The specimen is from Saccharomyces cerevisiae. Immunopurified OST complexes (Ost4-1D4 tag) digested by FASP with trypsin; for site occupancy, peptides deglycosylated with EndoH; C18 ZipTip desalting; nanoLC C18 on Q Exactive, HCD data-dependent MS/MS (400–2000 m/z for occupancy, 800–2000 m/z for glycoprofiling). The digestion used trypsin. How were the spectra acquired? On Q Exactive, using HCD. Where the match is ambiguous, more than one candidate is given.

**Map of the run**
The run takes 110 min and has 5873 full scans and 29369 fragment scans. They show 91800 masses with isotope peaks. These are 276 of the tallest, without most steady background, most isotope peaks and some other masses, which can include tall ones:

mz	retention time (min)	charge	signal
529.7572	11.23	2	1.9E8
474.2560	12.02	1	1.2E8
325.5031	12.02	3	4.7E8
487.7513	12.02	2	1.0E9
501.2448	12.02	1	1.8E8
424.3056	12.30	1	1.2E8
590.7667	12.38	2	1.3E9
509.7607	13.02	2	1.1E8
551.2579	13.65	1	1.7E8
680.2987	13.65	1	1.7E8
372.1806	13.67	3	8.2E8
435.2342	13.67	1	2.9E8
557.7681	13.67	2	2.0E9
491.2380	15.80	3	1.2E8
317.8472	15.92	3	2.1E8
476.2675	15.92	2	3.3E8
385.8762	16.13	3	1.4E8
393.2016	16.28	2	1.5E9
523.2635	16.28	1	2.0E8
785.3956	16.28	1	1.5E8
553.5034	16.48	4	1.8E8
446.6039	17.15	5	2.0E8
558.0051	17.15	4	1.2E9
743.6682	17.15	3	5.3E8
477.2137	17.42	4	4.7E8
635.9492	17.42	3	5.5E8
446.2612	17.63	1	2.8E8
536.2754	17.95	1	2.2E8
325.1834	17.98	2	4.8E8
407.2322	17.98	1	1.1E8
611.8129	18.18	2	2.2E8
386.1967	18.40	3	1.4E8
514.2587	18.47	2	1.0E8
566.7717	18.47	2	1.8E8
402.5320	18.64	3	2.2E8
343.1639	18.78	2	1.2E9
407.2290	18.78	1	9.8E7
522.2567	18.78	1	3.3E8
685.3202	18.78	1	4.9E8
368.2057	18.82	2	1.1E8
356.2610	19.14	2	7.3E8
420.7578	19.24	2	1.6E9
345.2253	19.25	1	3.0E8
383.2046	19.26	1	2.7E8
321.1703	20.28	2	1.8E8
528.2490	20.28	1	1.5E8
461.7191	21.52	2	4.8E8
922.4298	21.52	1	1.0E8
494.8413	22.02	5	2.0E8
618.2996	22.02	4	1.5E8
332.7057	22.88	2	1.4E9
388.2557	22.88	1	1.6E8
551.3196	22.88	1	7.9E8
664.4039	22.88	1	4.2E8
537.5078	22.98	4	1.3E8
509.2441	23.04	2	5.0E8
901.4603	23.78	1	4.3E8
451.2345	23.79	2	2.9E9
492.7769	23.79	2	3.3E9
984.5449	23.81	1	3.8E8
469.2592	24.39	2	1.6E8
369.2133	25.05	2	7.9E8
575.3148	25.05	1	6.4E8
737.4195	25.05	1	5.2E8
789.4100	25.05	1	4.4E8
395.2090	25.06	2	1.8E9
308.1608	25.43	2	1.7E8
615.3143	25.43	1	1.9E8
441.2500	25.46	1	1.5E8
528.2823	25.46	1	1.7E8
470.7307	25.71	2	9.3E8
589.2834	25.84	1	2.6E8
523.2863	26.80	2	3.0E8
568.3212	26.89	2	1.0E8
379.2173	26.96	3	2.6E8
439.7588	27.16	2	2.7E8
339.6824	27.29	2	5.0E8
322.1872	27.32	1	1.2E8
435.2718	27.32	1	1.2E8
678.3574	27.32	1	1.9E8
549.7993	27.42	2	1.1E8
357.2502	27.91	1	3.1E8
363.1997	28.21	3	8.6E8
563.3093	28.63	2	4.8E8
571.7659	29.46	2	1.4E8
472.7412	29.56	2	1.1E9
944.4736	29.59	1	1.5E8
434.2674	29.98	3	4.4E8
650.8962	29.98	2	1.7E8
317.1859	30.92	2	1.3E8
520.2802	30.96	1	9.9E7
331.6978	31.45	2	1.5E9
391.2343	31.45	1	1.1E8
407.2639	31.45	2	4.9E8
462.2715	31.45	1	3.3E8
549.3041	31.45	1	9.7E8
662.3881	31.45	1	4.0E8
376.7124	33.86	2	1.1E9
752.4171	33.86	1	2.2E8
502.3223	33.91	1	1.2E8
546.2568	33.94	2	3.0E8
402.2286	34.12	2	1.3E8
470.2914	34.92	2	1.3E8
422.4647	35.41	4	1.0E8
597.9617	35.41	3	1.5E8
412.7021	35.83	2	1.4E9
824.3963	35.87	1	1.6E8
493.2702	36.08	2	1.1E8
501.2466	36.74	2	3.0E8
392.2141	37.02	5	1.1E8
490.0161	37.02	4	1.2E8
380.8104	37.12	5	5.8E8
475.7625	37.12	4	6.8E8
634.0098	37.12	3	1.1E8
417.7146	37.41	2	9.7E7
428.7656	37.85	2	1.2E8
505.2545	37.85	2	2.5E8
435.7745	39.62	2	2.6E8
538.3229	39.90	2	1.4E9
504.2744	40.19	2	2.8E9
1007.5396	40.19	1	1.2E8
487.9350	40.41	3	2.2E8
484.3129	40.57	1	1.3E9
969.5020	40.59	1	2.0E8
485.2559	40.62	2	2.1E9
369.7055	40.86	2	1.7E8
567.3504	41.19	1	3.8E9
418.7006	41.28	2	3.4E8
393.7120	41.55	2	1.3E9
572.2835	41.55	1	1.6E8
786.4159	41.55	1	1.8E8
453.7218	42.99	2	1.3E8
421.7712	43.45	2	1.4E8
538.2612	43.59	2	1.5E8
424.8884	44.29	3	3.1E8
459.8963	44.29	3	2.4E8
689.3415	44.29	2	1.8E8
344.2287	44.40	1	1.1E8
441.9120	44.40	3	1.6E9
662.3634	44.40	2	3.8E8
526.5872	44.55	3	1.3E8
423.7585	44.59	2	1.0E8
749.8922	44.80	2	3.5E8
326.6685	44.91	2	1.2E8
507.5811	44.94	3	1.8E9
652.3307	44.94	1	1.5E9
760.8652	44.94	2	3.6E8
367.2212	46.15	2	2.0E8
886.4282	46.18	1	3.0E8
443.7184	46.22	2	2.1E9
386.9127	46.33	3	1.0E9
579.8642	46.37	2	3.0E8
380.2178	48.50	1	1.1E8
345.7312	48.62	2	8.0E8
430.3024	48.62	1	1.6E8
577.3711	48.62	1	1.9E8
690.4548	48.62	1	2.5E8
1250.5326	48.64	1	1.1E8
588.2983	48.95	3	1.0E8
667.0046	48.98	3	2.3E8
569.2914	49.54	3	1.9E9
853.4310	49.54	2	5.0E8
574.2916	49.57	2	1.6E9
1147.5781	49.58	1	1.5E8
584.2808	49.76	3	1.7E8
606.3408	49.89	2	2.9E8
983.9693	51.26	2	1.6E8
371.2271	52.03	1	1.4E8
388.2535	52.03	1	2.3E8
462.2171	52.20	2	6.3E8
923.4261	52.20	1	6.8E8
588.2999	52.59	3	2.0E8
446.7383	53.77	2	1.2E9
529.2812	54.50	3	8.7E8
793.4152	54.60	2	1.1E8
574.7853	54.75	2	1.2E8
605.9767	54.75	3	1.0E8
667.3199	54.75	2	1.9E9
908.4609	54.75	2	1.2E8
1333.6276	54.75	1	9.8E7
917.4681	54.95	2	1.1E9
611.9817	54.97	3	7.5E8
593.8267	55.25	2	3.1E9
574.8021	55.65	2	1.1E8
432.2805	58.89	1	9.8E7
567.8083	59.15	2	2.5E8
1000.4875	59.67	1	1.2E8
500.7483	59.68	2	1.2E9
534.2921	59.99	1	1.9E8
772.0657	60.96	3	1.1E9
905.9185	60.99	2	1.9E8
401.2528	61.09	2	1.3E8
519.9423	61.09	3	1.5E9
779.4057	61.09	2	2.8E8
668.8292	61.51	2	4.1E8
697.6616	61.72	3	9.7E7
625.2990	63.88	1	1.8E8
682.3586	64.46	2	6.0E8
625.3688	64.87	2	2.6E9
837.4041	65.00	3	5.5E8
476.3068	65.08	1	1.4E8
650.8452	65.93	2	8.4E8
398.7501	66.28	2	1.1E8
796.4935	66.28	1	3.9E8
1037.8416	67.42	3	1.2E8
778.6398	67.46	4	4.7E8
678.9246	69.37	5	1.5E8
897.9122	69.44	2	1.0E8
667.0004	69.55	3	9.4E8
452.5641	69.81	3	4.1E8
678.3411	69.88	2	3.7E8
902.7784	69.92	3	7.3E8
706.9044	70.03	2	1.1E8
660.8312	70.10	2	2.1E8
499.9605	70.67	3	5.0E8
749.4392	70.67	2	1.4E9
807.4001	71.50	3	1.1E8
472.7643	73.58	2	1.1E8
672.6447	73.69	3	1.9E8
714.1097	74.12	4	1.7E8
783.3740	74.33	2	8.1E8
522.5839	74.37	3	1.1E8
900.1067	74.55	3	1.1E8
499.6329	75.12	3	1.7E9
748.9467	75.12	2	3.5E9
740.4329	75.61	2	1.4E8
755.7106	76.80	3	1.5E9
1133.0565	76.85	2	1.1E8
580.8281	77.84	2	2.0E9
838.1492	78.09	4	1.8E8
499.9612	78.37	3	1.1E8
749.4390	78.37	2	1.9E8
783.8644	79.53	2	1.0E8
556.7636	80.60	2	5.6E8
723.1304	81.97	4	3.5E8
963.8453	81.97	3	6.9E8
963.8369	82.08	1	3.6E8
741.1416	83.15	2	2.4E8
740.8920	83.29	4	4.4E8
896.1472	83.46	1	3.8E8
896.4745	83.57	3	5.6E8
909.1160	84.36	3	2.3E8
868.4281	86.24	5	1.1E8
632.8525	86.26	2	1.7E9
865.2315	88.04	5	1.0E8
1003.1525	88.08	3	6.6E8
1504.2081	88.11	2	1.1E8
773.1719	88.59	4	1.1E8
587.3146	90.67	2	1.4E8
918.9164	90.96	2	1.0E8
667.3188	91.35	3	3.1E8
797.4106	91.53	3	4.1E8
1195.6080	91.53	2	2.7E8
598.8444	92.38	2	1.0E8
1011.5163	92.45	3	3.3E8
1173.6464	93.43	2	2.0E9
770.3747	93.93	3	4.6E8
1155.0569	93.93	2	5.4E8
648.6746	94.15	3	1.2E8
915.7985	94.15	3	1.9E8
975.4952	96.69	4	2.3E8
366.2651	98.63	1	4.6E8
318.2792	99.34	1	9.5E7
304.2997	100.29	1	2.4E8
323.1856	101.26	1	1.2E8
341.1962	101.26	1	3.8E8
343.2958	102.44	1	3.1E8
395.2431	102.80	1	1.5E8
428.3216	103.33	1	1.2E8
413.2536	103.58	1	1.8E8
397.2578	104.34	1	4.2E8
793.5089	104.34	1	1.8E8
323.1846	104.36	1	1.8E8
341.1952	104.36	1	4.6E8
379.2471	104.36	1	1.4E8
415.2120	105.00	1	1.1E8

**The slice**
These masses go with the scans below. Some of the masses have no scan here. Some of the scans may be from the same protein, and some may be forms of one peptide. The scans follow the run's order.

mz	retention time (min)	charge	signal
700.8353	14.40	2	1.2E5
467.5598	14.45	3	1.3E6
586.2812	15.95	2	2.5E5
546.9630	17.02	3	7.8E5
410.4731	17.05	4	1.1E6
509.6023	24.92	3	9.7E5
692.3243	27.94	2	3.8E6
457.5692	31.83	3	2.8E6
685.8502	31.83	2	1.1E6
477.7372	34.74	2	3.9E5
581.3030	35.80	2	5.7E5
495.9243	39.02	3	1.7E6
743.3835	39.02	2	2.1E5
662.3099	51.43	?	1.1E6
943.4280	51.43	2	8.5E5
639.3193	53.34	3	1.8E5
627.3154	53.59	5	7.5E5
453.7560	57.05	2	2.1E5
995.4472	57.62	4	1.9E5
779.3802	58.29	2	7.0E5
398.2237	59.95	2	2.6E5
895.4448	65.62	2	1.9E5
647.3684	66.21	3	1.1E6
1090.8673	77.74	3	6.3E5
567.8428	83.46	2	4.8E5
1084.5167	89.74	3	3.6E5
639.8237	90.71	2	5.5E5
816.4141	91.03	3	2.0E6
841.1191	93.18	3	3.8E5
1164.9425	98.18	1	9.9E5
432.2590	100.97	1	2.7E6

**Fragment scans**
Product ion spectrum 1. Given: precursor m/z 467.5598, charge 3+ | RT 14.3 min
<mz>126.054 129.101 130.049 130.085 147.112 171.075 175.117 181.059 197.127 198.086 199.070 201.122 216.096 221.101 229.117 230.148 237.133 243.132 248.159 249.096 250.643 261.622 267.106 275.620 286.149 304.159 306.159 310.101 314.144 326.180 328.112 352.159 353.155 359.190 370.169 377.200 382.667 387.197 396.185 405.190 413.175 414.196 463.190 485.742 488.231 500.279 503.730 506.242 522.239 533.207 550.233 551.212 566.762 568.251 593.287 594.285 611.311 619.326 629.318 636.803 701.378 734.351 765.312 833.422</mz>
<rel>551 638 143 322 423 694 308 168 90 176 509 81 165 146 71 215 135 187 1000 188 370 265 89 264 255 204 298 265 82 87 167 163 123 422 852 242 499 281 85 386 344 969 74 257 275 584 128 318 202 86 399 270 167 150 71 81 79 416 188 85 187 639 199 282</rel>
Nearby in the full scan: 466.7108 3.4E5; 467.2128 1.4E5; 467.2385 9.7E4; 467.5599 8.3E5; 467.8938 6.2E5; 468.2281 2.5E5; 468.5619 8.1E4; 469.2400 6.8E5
Assignment: QSSQHVDLEETK
Confidence in the match: 99%
Runners-up: n/a
Protein: Cell wall integrity and stress response component 2 (WSC2, P53832)
Fragment ions: 129.101 y(1)-H2O, 130.085 y(1)-NH3, 147.112 y(1), 198.086 b(2)-H2O, 199.070 b(2)-NH3, 201.122 internal-DL-CO, 216.096 b(2), 229.117 internal-DL, 230.148 y(2)-H2O, 237.133 internal-HV, 243.132 internal-LE, 248.159 y(2), 275.620 b(5)-H2O++, 352.159 internal-HVD, 353.155 internal-SQH, 359.190 y(3)-H2O, 377.200 y(3), 382.667 b(7)-H2O++, 413.175 b(4)-H2O, 485.742 y(8)++, 488.231 y(4)-H2O, 503.730 b(9)-H2O++, 506.242 y(4), 550.233 b(5)-H2O, 551.212 b(5)-NH3, 593.287 y(10)++, 619.326 y(5), 636.803 y(11)++, 734.351 y(6), 765.312 b(7)-NH3, 833.422 y(7)

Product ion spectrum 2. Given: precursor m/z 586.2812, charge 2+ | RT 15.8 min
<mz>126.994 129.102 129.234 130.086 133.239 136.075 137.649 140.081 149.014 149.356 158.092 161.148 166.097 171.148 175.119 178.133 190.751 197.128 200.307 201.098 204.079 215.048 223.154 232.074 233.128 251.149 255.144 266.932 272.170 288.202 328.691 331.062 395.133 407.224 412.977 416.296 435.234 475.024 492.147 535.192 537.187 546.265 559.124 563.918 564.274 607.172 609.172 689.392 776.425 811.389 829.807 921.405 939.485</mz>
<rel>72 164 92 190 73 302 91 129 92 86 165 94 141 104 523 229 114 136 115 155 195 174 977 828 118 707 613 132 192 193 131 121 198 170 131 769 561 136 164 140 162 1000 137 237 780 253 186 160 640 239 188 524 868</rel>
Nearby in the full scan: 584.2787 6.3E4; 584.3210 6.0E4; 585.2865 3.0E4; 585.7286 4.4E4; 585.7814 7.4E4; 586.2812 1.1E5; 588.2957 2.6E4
Assignment: AC(cam)YSASDIRK with an M+1 precursor
Confidence in the match: 65%
Runners-up: n/a
Protein: Cell wall integrity and stress response component 2 (WSC2, P53832), if the peptide is right
Fragment ions: 129.102 y(1)-H2O, 130.086 y(1)-NH3, 136.075 imm. Y, 204.079 a(2), 232.074 b(2), 395.133 b(3), 416.296 y(3), 535.192 b(5)-H2O, 689.392 y(6), 776.425 y(7), 939.485 y(8)

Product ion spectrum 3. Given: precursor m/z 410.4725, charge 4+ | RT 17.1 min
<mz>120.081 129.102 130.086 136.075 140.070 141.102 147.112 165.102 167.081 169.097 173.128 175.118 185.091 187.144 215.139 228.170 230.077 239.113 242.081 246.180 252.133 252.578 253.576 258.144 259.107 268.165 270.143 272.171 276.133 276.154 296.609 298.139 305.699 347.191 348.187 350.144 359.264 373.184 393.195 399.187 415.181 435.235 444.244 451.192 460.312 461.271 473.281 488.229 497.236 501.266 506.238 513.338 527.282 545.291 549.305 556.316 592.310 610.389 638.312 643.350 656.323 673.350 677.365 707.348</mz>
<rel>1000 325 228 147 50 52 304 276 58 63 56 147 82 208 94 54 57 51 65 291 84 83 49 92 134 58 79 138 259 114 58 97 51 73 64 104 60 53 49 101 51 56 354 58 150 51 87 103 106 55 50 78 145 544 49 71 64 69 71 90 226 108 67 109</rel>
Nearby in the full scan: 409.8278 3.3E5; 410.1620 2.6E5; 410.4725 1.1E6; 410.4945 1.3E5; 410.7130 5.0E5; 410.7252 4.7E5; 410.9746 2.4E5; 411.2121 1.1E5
Assignment: ETHTKPSETPATIVK
Confidence in the match: 90%
Runners-up: n/a
Protein: Nucleoporin NUP1 (NUP1, P20676)
Fragment ions: 129.102 y(1)-H2O, 130.086 y(1)-NH3, 147.112 y(1), 228.170 y(2)-H2O, 246.180 y(2), 305.699 y(6)-H2O++, 350.144 b(3)-H2O, 359.264 y(3), 451.192 b(4)-H2O, 460.312 y(4), 497.236 b(9)-H2O++, 506.238 b(9)++, 513.338 y(5)-H2O, 610.389 y(6)-H2O

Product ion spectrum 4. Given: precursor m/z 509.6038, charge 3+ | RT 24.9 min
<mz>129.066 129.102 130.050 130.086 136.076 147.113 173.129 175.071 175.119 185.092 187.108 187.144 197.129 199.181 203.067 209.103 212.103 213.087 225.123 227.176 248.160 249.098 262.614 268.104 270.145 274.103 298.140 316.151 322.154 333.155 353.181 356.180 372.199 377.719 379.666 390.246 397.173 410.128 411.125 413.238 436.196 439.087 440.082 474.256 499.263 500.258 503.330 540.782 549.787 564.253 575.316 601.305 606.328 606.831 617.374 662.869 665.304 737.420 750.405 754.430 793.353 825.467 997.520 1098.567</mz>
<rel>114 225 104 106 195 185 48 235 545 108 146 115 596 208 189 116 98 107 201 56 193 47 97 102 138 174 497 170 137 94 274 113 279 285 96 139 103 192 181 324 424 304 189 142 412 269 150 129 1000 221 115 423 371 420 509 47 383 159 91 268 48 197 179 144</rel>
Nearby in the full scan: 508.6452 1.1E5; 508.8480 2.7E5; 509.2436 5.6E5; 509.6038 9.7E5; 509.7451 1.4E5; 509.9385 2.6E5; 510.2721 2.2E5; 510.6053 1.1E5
Assignment: DSIITGDAHNISKR
Confidence in the match: 99%
Runners-up: n/a
Protein: Cell wall integrity and stress response component 2 (WSC2, P53832)
Fragment ions: 175.071 a(2), 175.119 y(1), 199.181 internal-II-CO, 203.067 b(2), 209.103 internal-AH, 227.176 internal-II, 274.103 internal-TGD, 298.140 b(3)-H2O, 316.151 b(3), 377.719 y(6)++, 390.246 y(3), 413.238 y(7)++, 499.263 y(9)++, 503.330 y(4), 540.782 y(10)-H2O++, 549.787 y(10)++, 606.328 y(11)++, 606.831 y(11)++ isotope, 617.374 y(5), 662.869 y(12)++, 754.430 y(6), 825.467 y(7), 997.520 y(9), 1098.567 y(10)

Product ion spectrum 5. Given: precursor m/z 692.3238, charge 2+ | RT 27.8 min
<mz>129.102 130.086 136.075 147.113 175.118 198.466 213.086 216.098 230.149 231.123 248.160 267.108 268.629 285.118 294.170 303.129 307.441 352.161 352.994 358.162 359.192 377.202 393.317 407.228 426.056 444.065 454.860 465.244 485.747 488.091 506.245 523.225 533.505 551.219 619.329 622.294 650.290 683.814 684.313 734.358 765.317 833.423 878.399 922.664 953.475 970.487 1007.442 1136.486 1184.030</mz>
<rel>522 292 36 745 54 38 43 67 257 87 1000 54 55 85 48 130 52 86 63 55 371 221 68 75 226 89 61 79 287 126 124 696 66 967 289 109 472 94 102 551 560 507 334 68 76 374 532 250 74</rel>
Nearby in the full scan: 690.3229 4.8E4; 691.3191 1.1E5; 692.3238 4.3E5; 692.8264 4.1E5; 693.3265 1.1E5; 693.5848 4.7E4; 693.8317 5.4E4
Compared with scan 1, this peptide measures about 17.02 Da lighter. Recurring here: scan 1's y(1), y(2), y(3), y(4), y(5), y(6), y(7) and y(8)++.
Assignment: (pyro)-QSSQHVDLEETK
Confidence in the match: 99%
Runners-up: n/a
Protein: Cell wall integrity and stress response component 2 (WSC2, P53832)
Fragment ions: 129.102 y(1)-H2O, 130.086 y(1)-NH3, 147.113 y(1), 216.098 internal-SQ, 230.149 y(2)-H2O, 248.160 y(2), 285.118 internal-SSQ-H2O, 303.129 internal-SSQ, 352.161 internal-HVD, 358.162 internal-DLE, 359.192 y(3)-H2O, 377.202 y(3), 465.244 internal-HVDL, 485.747 y(8)++, 506.245 y(4), 523.225 a(5), 551.219 b(5), 619.329 y(5), 622.294 a(6), 650.290 b(6), 683.814 prec-NH3++, 684.313 prec-NH3++ isotope, 734.358 y(6), 765.317 b(7), 833.423 y(7), 878.399 b(8), 970.487 y(8), 1007.442 b(9), 1136.486 b(10)

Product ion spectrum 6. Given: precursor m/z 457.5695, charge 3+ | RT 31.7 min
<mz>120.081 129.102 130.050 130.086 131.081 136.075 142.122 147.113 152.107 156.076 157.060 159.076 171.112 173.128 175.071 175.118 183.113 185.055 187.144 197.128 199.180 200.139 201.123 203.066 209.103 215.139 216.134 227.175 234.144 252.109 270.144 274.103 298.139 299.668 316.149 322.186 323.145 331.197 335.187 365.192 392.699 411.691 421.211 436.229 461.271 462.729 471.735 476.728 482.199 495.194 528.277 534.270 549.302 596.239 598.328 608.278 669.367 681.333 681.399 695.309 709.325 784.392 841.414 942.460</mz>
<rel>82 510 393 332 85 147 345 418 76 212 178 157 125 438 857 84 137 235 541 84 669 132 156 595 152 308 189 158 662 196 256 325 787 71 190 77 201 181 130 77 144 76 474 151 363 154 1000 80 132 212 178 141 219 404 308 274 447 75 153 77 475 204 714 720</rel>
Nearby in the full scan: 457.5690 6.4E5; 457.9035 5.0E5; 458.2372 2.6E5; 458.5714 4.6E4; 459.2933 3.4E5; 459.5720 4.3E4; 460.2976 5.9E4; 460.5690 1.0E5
Relative to scan 4, this peptide measures about 156.10 Da lighter. The peaks in common include scan 4's b(2) and b(3). Moved by the same mass, divided by the ion's charge: that scan's y(3) to 234.144 (y(2) here), y(5) to 461.271 (y(4) here), y(6) to 598.328 (y(5) here), y(6)++ to 299.668 (y(5)++ here), y(7) to 669.367 (y(6) here).
Assignment: DSIITGDAHNISK
Confidence in the match: 99%
Runners-up: n/a
Protein: Cell wall integrity and stress response component 2 (WSC2, P53832)
Fragment ions: 129.102 y(1)-H2O, 130.086 y(1)-NH3, 131.081 internal-TG-CO, 147.113 y(1), 159.076 internal-TG, 173.128 internal-SI-CO, 175.071 a(2), 183.113 internal-SI-H2O, 185.055 b(2)-H2O, 187.144 internal-IT-CO, 197.128 internal-IT-H2O, 199.180 internal-II-CO, 201.123 internal-SI, 203.066 b(2), 209.103 internal-AH, 215.139 internal-IT, 216.134 y(2)-H2O, 227.175 internal-II, 234.144 y(2), 252.109 internal-HN, 274.103 internal-TGD, 298.139 b(3)-H2O, 299.668 y(5)++, 316.149 b(3), 323.145 internal-AHN, 335.187 y(6)++, 365.192 internal-HNI, 392.699 y(7)++, 421.211 y(8)++, 436.229 internal-AHNI, 461.271 y(4), 462.729 y(9)-H2O++, 471.735 y(9)++, 528.277 y(10)++, 598.328 y(5), 669.367 y(6), 784.392 y(7), 841.414 y(8), 942.460 y(9)

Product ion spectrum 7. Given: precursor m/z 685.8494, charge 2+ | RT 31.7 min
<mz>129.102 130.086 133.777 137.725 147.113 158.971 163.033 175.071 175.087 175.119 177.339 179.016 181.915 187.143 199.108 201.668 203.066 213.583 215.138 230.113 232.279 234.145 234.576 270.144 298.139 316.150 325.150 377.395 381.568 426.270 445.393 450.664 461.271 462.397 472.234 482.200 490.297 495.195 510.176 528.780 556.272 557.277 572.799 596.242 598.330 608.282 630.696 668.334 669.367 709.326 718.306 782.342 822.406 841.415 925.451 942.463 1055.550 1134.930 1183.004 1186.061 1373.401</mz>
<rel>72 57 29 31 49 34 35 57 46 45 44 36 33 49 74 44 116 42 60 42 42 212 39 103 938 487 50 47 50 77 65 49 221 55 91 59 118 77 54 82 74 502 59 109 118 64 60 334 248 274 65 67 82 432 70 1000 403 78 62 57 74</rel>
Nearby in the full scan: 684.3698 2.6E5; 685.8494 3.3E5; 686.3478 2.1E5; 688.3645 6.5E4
The same neutral mass as scan 6, in a different charge state and at about the same time. Recurring here: scan 6's b(3), y(1), y(2), y(4), y(5), y(6), y(8) and y(9).
Assignment: DSIITGDAHNISK
Confidence in the match: 99%
Runners-up: n/a
Protein: Cell wall integrity and stress response component 2 (WSC2, P53832)
Fragment ions: 129.102 y(1)-H2O, 130.086 y(1)-NH3, 147.113 y(1), 175.071 a(2), 187.143 internal-IT-CO, 203.066 b(2), 215.138 internal-IT, 234.145 y(2), 298.139 b(3)-H2O, 316.150 b(3), 461.271 y(4), 598.330 y(5), 669.367 y(6), 841.415 y(8), 942.463 y(9), 1055.550 y(10)

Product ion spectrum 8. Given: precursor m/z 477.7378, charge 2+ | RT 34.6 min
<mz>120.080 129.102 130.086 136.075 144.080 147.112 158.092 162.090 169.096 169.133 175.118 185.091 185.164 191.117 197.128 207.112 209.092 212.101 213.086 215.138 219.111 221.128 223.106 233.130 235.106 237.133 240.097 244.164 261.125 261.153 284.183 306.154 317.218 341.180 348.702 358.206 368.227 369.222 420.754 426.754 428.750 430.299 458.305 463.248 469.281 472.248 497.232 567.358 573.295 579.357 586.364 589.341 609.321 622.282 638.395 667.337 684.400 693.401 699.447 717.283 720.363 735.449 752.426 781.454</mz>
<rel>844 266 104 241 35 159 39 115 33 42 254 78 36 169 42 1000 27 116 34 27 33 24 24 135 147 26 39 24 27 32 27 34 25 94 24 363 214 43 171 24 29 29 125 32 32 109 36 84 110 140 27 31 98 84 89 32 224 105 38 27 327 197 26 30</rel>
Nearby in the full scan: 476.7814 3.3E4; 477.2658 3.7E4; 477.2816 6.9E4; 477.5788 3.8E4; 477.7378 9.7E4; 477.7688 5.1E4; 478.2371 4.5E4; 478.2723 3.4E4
Assignment: SFFTNPNK
Confidence in the match: 95%
Runners-up: n/a
Protein: Nucleoporin NUP1 (NUP1, P20676)
Fragment ions: 120.080 imm. F, 129.102 y(1)-H2O, 130.086 y(1)-NH3, 147.112 y(1), 207.112 a(2), 212.101 internal-NP, 235.106 b(2), 261.153 y(2), 341.180 y(3)-NH3, 358.206 y(3), 472.248 y(4), 573.295 y(5), 720.363 y(6)

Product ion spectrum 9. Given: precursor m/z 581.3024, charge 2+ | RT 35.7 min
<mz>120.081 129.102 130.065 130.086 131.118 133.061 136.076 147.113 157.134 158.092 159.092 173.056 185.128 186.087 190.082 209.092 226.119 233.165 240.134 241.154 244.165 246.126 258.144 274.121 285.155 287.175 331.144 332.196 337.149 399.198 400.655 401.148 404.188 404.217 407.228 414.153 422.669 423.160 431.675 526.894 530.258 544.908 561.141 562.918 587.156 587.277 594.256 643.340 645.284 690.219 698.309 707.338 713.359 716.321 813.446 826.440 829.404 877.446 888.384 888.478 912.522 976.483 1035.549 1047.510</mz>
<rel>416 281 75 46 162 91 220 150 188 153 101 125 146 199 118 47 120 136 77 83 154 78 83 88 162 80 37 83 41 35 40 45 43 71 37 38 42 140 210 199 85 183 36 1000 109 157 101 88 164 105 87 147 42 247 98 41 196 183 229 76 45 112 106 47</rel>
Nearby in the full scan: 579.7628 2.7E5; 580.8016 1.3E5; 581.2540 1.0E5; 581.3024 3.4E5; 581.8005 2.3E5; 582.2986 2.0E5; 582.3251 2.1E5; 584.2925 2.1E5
Assignment: LAFLESTHDK with an M+1 precursor
Confidence in the match: 90%
Runners-up: n/a
Fragment ions: 120.081 imm. F, 129.102 y(1)-H2O, 130.086 y(1)-NH3, 147.113 y(1), 157.134 a(2), 185.128 b(2), 332.196 b(3), 399.198 y(3), 587.277 y(5), 643.340 b(6)-H2O, 698.309 y(6)-H2O, 716.321 y(6), 829.404 y(7), 1047.510 y(9)

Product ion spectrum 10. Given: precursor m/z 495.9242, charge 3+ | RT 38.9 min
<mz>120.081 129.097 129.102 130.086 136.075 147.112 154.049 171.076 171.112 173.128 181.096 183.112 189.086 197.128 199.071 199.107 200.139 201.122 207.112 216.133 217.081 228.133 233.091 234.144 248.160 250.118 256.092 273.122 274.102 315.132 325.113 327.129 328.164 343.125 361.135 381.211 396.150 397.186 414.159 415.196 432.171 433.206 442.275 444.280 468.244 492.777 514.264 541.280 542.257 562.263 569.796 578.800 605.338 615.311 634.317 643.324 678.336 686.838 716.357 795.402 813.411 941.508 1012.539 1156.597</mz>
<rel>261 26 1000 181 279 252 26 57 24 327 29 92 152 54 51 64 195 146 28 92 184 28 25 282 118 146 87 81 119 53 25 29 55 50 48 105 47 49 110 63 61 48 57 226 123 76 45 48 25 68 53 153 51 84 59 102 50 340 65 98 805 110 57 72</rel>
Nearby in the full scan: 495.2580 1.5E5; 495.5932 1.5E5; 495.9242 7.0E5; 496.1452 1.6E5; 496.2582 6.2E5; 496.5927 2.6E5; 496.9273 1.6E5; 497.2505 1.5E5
Assignment: ISEGSAKPTFSFSK
Confidence in the match: 99%
Runners-up: n/a
Protein: Nucleoporin NUP1 (NUP1, P20676)
Fragment ions: 120.081 imm. F, 129.102 y(1)-H2O, 130.086 y(1)-NH3, 147.112 y(1), 171.112 internal-PT-CO, 173.128 a(2), 181.096 internal-PT-H2O, 183.112 b(2)-H2O, 189.086 internal-SE-CO, 199.071 internal-SE-H2O, 199.107 internal-PT, 200.139 internal-AK, 201.122 b(2), 216.133 y(2)-H2O, 217.081 internal-SE, 234.144 y(2), 256.092 internal-SEG-H2O, 274.102 internal-SEG, 361.135 internal-SEGS, 381.211 y(3), 433.206 internal-PTFS, 468.244 y(4), 541.280 y(10)-H2O++, 569.796 y(11)-H2O++, 578.800 y(11)++, 615.311 y(5), 634.317 y(12)-H2O++, 643.324 y(12)++, 686.838 y(13)++, 716.357 y(6), 795.402 y(7)-H2O, 813.411 y(7), 941.508 y(8), 1012.539 y(9), 1156.597 y(11)

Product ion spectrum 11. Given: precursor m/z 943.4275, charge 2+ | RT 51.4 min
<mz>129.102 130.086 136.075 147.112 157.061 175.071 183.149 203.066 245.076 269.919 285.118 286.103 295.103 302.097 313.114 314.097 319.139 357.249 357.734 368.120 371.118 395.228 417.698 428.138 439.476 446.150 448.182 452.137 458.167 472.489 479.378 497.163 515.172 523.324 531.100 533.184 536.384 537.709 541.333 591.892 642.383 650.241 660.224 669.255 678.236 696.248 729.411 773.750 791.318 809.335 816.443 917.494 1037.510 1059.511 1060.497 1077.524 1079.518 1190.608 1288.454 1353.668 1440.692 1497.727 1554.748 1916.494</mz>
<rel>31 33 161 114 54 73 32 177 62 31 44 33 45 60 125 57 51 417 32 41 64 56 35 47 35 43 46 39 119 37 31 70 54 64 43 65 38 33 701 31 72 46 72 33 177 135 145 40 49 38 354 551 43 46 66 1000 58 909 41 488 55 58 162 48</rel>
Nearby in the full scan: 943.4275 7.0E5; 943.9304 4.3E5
Assignment: SDEGGSYLC(cam)TSSTPSPIK
Confidence in the match: 99%
Runners-up: n/a
Protein: Nucleoporin NUP1 (NUP1, P20676)
Fragment ions: 129.102 y(1)-H2O, 130.086 y(1)-NH3, 136.075 imm. Y, 147.112 y(1), 175.071 a(2), 203.066 b(2), 245.076 internal-DE, 302.097 internal-DEG, 314.097 b(3)-H2O, 357.249 y(3), 371.118 b(4)-H2O, 395.228 internal-PSPI, 428.138 b(5)-H2O, 446.150 b(5), 515.172 b(6)-H2O, 523.324 y(5)-H2O, 533.184 b(6), 541.333 y(5), 642.383 y(6), 678.236 b(7)-H2O, 696.248 b(7), 729.411 y(7), 791.318 b(8)-H2O, 809.335 b(8), 816.443 y(8), 917.494 y(9), 1059.511 y(10)-H2O, 1060.497 y(10)-NH3, 1077.524 y(10), 1190.608 y(11), 1353.668 y(12), 1440.692 y(13), 1497.727 y(14), 1554.748 y(15)

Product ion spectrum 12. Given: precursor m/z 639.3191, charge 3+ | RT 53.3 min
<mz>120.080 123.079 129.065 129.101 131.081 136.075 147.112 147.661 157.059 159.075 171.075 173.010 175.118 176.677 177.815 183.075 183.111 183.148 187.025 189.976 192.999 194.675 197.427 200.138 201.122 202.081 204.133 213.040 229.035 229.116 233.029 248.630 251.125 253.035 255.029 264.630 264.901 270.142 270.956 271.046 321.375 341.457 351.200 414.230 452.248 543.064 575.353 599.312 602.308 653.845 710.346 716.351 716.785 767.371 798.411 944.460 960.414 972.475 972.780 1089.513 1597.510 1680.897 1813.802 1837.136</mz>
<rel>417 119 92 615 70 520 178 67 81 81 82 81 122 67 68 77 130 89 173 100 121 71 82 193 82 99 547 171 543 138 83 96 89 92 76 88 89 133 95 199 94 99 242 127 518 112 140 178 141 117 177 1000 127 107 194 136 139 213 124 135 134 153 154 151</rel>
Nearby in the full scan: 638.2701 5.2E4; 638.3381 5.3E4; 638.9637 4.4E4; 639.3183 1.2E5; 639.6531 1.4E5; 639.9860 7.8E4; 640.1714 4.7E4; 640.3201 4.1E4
Assignment: KADVTSNIDSSAQFTFGK
Confidence in the match: 99%
Runners-up: n/a
Protein: Nucleoporin NUP1 (NUP1, P20676)
Fragment ions: 120.080 imm. F, 129.101 y(1)-H2O, 147.112 y(1), 183.111 b(2)-NH3, 200.138 b(2), 204.133 y(2), 351.200 y(3), 414.230 b(4), 452.248 y(4), 599.312 y(5), 602.308 b(6), 710.346 y(6)-NH3, 716.351 b(7), 798.411 y(7), 944.460 b(9), 972.475 y(9)

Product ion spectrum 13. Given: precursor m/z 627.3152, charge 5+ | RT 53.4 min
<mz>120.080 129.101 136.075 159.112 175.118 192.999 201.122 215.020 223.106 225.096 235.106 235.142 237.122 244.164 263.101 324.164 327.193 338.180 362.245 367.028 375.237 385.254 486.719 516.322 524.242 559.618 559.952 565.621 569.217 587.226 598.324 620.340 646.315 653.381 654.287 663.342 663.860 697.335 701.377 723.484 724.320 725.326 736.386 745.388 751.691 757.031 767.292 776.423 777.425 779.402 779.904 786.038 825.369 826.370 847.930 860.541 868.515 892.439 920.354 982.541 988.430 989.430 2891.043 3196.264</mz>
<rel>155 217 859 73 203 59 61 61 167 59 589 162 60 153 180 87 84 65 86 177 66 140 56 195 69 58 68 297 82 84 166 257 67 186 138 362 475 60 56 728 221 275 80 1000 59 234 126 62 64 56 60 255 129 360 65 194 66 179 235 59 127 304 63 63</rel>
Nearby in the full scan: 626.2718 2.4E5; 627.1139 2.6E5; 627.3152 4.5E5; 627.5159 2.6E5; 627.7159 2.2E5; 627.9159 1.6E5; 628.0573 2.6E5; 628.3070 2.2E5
Assignment: KVFSSNLSYANHLEESDVEDTLHVNKR with an M+1 precursor
Confidence in the match: 90%
Runners-up: n/a
Protein: Nucleoporin NUP1 (NUP1, P20676)
Fragment ions: 120.080 imm. F, 136.075 imm. Y, 175.118 y(1), 327.193 y(5)++, 375.237 b(3), 516.322 y(4), 646.315 b(6)-NH3, 653.381 y(5), 663.342 b(6), 757.031 y(19)+++, 776.423 b(7), 777.425 b(7) isotope, 786.038 y(20)+++, 892.439 y(15)++, 982.541 y(8)

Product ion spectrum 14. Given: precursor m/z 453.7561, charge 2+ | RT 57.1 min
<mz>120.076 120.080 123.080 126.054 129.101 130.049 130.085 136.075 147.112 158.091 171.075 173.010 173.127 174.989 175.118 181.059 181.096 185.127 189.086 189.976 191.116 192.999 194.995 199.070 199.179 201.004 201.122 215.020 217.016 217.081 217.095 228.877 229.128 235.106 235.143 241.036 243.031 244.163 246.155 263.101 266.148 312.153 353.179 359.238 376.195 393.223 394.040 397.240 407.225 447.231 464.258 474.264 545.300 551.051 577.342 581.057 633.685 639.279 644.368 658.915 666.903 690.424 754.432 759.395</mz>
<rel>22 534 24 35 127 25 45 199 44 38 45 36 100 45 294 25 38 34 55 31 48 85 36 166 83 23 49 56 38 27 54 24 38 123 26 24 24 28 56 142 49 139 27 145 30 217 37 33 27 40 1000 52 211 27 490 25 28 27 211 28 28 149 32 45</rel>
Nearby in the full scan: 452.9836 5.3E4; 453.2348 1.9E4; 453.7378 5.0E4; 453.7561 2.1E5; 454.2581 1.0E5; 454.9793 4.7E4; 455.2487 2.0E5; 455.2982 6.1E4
Assignment: ESLIAFAR
Confidence in the match: 99%
Runners-up: n/a
Protein: ER-retained PMA1-suppressing protein 1 (EPS1, P40557)
Fragment ions: 120.080 imm. F, 158.091 y(1)-NH3, 173.127 internal-SL-CO, 175.118 y(1), 185.127 internal-IA, 189.086 a(2), 199.070 b(2)-H2O, 201.122 internal-SL, 217.081 b(2), 229.128 y(2)-NH3, 246.155 y(2), 312.153 b(3)-H2O, 376.195 y(3)-NH3, 393.223 y(3), 447.231 y(4)-NH3, 464.258 y(4), 577.342 y(5), 690.424 y(6)

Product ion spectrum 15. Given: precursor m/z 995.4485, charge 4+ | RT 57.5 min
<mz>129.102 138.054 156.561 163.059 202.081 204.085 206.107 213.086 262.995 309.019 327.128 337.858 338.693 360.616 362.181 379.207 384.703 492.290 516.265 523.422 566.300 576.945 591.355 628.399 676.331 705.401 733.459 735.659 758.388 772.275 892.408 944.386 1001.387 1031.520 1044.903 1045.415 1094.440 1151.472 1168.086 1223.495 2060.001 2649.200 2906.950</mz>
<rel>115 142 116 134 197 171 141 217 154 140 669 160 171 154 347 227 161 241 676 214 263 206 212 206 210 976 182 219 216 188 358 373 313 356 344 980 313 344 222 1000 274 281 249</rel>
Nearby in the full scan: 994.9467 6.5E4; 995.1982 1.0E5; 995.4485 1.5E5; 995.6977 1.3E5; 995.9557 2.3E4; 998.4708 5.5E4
Assignment: QLHIVNPDNVSSNIGSNVSDGDDDYDDAKDSNNSSLR with an M+2 precursor
Confidence in the match: 85%
Runners-up: n/a
Protein: Cell wall integrity and stress response component 2 (WSC2, P53832)
Fragment ions: 202.081 internal-SN, 213.086 internal-PD, 327.128 internal-NPD, 362.181 b(3)-NH3, 379.207 b(3), 492.290 b(4), 516.265 b(9)++, 591.355 b(5), 705.401 b(6), 892.408 y(8), 1001.387 y(18)++, 1031.520 b(9), 1044.903 y(19)++, 1094.440 y(20)++, 1151.472 y(21)++, 1223.495 y(23)++

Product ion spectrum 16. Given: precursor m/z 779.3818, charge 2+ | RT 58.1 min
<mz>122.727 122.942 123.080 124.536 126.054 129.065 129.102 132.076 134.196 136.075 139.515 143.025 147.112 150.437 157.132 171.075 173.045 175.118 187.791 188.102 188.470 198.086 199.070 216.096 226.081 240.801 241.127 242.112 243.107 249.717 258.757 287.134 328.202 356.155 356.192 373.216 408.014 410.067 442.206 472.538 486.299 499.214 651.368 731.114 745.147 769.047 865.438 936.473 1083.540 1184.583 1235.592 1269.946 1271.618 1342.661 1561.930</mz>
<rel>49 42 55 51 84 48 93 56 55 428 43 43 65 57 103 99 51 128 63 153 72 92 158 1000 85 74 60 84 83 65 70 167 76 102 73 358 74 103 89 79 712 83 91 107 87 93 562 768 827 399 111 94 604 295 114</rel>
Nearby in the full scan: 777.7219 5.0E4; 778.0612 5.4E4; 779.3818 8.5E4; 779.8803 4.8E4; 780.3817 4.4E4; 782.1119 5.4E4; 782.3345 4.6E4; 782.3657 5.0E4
Assignment: NTASTFATYDLPTR
Confidence in the match: 99%
Runners-up: n/a
Protein: Cell wall integrity and stress response component 2 (WSC2, P53832)
Fragment ions: 136.075 imm. Y, 175.118 y(1), 188.102 a(2), 198.086 b(2)-H2O, 199.070 b(2)-NH3, 216.096 b(2), 287.134 b(3), 356.155 b(4)-H2O, 356.192 y(3)-NH3, 373.216 y(3), 486.299 y(4), 865.438 y(7), 936.473 y(8), 1083.540 y(9), 1184.583 y(10), 1271.618 y(11), 1342.661 y(12)

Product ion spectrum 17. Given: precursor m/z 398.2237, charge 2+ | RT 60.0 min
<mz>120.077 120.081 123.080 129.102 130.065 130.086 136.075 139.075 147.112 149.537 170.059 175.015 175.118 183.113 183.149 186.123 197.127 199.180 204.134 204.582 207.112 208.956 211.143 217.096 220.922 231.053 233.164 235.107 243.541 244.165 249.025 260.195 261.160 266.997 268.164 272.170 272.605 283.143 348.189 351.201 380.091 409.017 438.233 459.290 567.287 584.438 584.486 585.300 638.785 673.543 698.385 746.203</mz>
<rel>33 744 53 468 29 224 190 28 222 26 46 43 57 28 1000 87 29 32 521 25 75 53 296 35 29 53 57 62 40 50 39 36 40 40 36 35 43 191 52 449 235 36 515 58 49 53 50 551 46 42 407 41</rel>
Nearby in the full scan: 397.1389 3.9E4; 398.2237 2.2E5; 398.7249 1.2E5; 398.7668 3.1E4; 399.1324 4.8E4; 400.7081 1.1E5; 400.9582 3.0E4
Assignment: PIFSFGK
Confidence in the match: 50%
Runners-up: PLFSFGK (50%)
The sequence fits with Ile and with Leu.
Protein: Nucleoporin NUP1 (NUP1, P20676)
Fragment ions (first sequence): 120.081 imm. F, 129.102 y(1)-H2O, 130.086 y(1)-NH3, 147.112 y(1), 183.149 a(2), 186.123 y(2)-H2O, 204.134 y(2), 207.112 internal-FS-CO, 211.143 b(2), 217.096 internal-FS-H2O, 233.164 internal-IF-CO, 235.107 internal-FS, 261.160 internal-IF, 348.189 internal-IFS, 351.201 y(3), 438.233 y(4), 567.287 y(5)-H2O, 585.300 y(5), 698.385 y(6)

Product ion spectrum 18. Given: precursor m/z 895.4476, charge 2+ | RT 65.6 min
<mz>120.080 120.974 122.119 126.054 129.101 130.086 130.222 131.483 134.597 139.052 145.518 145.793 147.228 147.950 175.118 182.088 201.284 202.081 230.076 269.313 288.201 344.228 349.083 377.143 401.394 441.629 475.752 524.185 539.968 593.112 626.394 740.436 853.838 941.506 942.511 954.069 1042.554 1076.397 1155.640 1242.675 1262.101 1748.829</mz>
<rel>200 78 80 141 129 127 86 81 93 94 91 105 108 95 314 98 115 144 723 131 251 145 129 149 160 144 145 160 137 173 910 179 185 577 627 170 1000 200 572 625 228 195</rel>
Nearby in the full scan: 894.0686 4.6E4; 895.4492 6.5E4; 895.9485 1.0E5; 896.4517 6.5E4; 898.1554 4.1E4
Assignment: DNFGNSLTSNNPQLLR
Confidence in the match: 99%
Runners-up: n/a
Protein: ER-retained PMA1-suppressing protein 1 (EPS1, P40557)
Fragment ions: 120.080 imm. F, 175.118 y(1), 202.081 a(2), 230.076 b(2), 288.201 y(2), 377.143 b(3), 626.394 y(5), 740.436 y(6), 941.506 y(8), 942.511 y(8) isotope, 1042.554 y(9), 1155.640 y(10), 1242.675 y(11)

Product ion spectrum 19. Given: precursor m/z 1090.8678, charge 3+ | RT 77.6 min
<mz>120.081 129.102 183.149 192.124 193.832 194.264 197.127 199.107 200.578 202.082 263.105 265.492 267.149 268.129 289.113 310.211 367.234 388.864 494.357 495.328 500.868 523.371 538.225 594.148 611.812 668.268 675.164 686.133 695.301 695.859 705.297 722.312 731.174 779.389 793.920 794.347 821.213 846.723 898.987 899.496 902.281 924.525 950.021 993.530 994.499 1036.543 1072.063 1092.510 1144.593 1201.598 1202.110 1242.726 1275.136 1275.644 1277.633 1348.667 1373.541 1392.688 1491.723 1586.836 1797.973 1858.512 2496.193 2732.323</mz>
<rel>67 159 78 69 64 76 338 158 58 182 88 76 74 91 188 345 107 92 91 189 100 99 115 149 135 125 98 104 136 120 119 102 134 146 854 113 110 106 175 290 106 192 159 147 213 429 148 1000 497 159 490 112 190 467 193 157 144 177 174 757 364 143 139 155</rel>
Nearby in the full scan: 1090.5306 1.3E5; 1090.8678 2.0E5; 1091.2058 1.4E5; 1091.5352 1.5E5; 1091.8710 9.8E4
Assignment: none found

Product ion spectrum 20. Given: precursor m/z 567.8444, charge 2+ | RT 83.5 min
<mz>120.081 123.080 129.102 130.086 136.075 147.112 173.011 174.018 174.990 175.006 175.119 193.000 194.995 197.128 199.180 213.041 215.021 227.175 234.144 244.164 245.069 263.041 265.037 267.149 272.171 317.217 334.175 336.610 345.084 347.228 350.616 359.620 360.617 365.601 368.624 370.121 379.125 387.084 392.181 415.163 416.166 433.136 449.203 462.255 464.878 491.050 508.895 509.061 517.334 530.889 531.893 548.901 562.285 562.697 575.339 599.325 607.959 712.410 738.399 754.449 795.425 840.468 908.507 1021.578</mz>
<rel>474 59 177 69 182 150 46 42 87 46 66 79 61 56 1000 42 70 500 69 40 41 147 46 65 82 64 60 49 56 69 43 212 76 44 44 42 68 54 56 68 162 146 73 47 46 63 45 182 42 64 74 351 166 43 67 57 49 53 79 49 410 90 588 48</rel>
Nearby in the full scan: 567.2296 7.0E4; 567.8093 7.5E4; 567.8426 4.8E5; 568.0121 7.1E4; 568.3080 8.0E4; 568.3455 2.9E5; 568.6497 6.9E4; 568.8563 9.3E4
Assignment: LLLGYLDISK
Confidence in the match: 99%
Runners-up: n/a
Protein: ER-retained PMA1-suppressing protein 1 (EPS1, P40557)
Fragment ions: 129.102 y(1)-H2O, 130.086 y(1)-NH3, 136.075 imm. Y, 147.112 y(1), 199.180 a(2), 227.175 b(2), 234.144 y(2), 334.175 internal-LGY, 347.228 y(3), 392.181 internal-YLD, 449.203 internal-GYLD, 462.255 y(4), 575.339 y(5), 738.399 y(6), 795.425 y(7), 908.507 y(8)

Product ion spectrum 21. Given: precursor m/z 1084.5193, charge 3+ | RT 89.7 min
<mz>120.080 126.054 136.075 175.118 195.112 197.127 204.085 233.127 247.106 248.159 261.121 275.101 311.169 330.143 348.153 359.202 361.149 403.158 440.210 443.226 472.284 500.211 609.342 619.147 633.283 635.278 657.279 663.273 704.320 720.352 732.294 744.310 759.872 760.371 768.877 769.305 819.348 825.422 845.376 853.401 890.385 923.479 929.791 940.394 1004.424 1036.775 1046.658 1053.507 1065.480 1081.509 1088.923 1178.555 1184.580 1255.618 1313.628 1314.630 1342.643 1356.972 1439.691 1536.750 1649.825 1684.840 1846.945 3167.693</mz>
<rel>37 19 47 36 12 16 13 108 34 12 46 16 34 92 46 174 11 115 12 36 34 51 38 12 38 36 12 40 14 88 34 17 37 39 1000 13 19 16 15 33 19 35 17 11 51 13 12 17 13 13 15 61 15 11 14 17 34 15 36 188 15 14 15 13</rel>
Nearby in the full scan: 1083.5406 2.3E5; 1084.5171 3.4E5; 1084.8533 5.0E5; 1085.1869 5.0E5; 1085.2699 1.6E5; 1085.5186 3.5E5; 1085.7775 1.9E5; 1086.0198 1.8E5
Assignment: (pyro)-QYQPYSLGDADANPVIPPSASSTNWHIPSR
Confidence in the match: 99%
Runners-up: n/a
Protein: Cell wall integrity and stress response component 2 (WSC2, P53832)
Fragment ions: 136.075 imm. Y, 175.118 y(1), 195.112 internal-PP, 197.127 internal-PV, 233.127 internal-PY-CO, 247.106 a(2), 261.121 internal-PY, 275.101 b(2), 311.169 internal-NPV, 330.143 internal-PYS-H2O, 348.153 internal-PYS, 359.202 y(3), 403.158 b(3), 440.210 internal-PPSAS, 472.284 y(4), 500.211 b(4), 609.342 y(5), 633.283 internal-PYSLGD, 635.278 a(5), 663.273 b(5), 720.352 y(13)++, 732.294 b(6)-H2O, 759.872 y(14)-H2O++, 760.371 y(14)-NH3++, 768.877 y(14)++, 825.422 y(15)++, 845.376 b(7)-H2O, 923.479 y(17)++, 1184.580 y(10), 1255.618 y(11), 1342.643 y(12), 1439.691 y(13), 1536.750 y(14), 1649.825 y(15)

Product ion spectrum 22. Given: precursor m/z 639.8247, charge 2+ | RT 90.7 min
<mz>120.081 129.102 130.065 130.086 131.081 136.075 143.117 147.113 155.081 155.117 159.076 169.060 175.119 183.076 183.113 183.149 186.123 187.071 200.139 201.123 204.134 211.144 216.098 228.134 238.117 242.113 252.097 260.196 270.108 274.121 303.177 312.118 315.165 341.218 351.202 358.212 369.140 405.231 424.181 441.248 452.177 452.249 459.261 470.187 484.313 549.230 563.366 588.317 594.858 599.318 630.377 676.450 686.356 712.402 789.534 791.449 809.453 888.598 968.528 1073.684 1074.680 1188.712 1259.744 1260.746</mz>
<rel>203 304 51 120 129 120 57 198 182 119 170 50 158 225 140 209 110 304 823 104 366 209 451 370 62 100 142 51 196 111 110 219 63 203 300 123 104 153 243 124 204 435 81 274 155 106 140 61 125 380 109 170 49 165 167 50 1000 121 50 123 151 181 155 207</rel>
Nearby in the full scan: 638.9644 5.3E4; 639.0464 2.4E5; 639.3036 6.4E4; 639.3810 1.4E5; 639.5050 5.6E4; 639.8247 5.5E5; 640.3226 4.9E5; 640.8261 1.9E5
Assignment: (pyro)-QAEGTPLFTFGK
Confidence in the match: 99%
Runners-up: n/a
Protein: Nucleoporin NUP1 (NUP1, P20676)
Fragment ions: 120.081 imm. F, 129.102 y(1)-H2O, 130.086 y(1)-NH3, 147.113 y(1), 155.081 a(2), 183.076 b(2), 186.123 y(2)-H2O, 204.134 y(2), 312.118 b(3), 351.202 y(3), 358.212 internal-PLF, 369.140 b(4), 405.231 y(7)++, 452.177 b(5)-H2O, 452.249 y(4), 459.261 internal-TPLF, 470.187 b(5), 549.230 b(6)-H2O, 599.318 y(5), 712.402 y(6), 791.449 y(7)-H2O, 809.453 y(7)

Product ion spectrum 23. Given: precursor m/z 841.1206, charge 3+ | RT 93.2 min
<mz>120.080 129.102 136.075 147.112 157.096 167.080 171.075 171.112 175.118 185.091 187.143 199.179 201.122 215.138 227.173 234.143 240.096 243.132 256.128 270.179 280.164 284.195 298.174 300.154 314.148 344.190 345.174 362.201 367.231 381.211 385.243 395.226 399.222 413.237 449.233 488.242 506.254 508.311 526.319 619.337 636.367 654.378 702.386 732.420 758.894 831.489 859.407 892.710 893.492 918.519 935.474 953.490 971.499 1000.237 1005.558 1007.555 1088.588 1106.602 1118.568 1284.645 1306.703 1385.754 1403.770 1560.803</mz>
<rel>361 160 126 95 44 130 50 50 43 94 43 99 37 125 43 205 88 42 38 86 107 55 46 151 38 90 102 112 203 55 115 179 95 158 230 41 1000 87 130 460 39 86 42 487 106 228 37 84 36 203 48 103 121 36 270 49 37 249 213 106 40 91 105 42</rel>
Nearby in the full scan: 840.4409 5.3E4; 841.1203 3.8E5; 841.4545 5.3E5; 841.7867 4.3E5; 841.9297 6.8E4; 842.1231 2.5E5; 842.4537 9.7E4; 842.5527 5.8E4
Assignment: ELGLIQSTEFPSITSSVILGSQSK
Confidence in the match: 99%
Runners-up: n/a
Protein: Nucleoporin NUP1 (NUP1, P20676)
Fragment ions: 120.080 imm. F, 129.102 y(1)-H2O, 147.112 y(1), 157.096 internal-PS-CO, 167.080 internal-PS-H2O, 171.112 internal-LG, 185.091 internal-PS, 199.179 internal-LI-CO, 201.122 internal-SI, 215.138 a(2), 227.173 internal-LI, 234.143 y(2), 243.132 b(2), 280.164 internal-PSI-H2O, 284.195 internal-LGL, 298.174 internal-PSI, 300.154 b(3), 344.190 y(3)-H2O, 345.174 y(3)-NH3, 362.201 y(3), 385.243 a(4), 395.226 b(4)-H2O, 399.222 internal-PSIT, 413.237 b(4), 449.233 y(4), 488.242 y(5)-H2O, 506.254 y(5), 508.311 b(5)-H2O, 526.319 b(5), 619.337 y(6), 636.367 b(6)-H2O, 654.378 b(6), 702.386 y(14)++, 732.420 y(7), 831.489 y(8), 918.519 y(9), 953.490 b(9)-H2O, 971.499 b(9), 1005.558 y(10), 1088.588 y(11)-H2O, 1106.602 y(11), 1118.568 b(10), 1284.645 b(12)-H2O, 1306.703 y(13), 1385.754 y(14)-H2O, 1403.770 y(14)

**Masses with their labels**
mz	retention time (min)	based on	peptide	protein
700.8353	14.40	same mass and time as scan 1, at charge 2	QSSQHVDLEETK	WSC2
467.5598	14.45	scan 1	QSSQHVDLEETK	WSC2
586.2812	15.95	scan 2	AC(cam)YSASDIRK with an M+1 precursor (uncertain)	WSC2, if the peptide is right
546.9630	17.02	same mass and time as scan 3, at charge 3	ETHTKPSETPATIVK	NUP1
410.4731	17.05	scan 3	ETHTKPSETPATIVK	NUP1
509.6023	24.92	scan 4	DSIITGDAHNISKR	WSC2
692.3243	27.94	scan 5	(pyro)-QSSQHVDLEETK	WSC2
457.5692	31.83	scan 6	DSIITGDAHNISK	WSC2
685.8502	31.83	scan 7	DSIITGDAHNISK	WSC2
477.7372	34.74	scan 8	SFFTNPNK	NUP1
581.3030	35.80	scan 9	LAFLESTHDK with an M+1 precursor	-
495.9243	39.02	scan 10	ISEGSAKPTFSFSK	NUP1
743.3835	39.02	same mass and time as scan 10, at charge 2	ISEGSAKPTFSFSK	NUP1
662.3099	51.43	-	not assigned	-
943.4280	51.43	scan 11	SDEGGSYLC(cam)TSSTPSPIK	NUP1
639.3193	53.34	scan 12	KADVTSNIDSSAQFTFGK	NUP1
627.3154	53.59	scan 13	KVFSSNLSYANHLEESDVEDTLHVNKR with an M+1 precursor	NUP1
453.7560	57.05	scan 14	ESLIAFAR	EPS1
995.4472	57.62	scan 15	QLHIVNPDNVSSNIGSNVSDGDDDYDDAKDSNNSSLR with an M+2 precursor	WSC2
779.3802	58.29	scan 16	NTASTFATYDLPTR	WSC2
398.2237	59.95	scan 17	PIFSFGK (I or L uncertain)	NUP1
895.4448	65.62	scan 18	DNFGNSLTSNNPQLLR	EPS1
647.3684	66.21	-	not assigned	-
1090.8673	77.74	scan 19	not assigned	-
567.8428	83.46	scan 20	LLLGYLDISK	EPS1
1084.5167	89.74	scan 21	(pyro)-QYQPYSLGDADANPVIPPSASSTNWHIPSR	WSC2
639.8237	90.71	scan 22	(pyro)-QAEGTPLFTFGK	NUP1
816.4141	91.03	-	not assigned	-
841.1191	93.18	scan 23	ELGLIQSTEFPSITSSVILGSQSK	NUP1
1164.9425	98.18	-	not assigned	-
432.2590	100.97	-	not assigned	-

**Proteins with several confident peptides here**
- Scans 1, 4, 5, 6, 7, 15, 16 and 21: 6 peptides of Cell wall integrity and stress response component 2 (WSC2, P53832). These scans cover residues 352-393, 401-414, 420-433 and 467-503 of its 503 residues. Scan 2 may belong here too.
- Scans 3, 8, 10, 11, 12, 13, 17, 22 and 23: 9 peptides of Nucleoporin NUP1 (NUP1, P20676). These scans cover residues 25-32, 39-65, 123-164, 446-452, 518-547, 553-567 and 582-595 of its 1076 residues.
- Scans 14, 18 and 20: 3 peptides of ER-retained PMA1-suppressing protein 1 (EPS1, P40557). These scans cover residues 131-138, 553-562 and 595-610 of its 701 residues.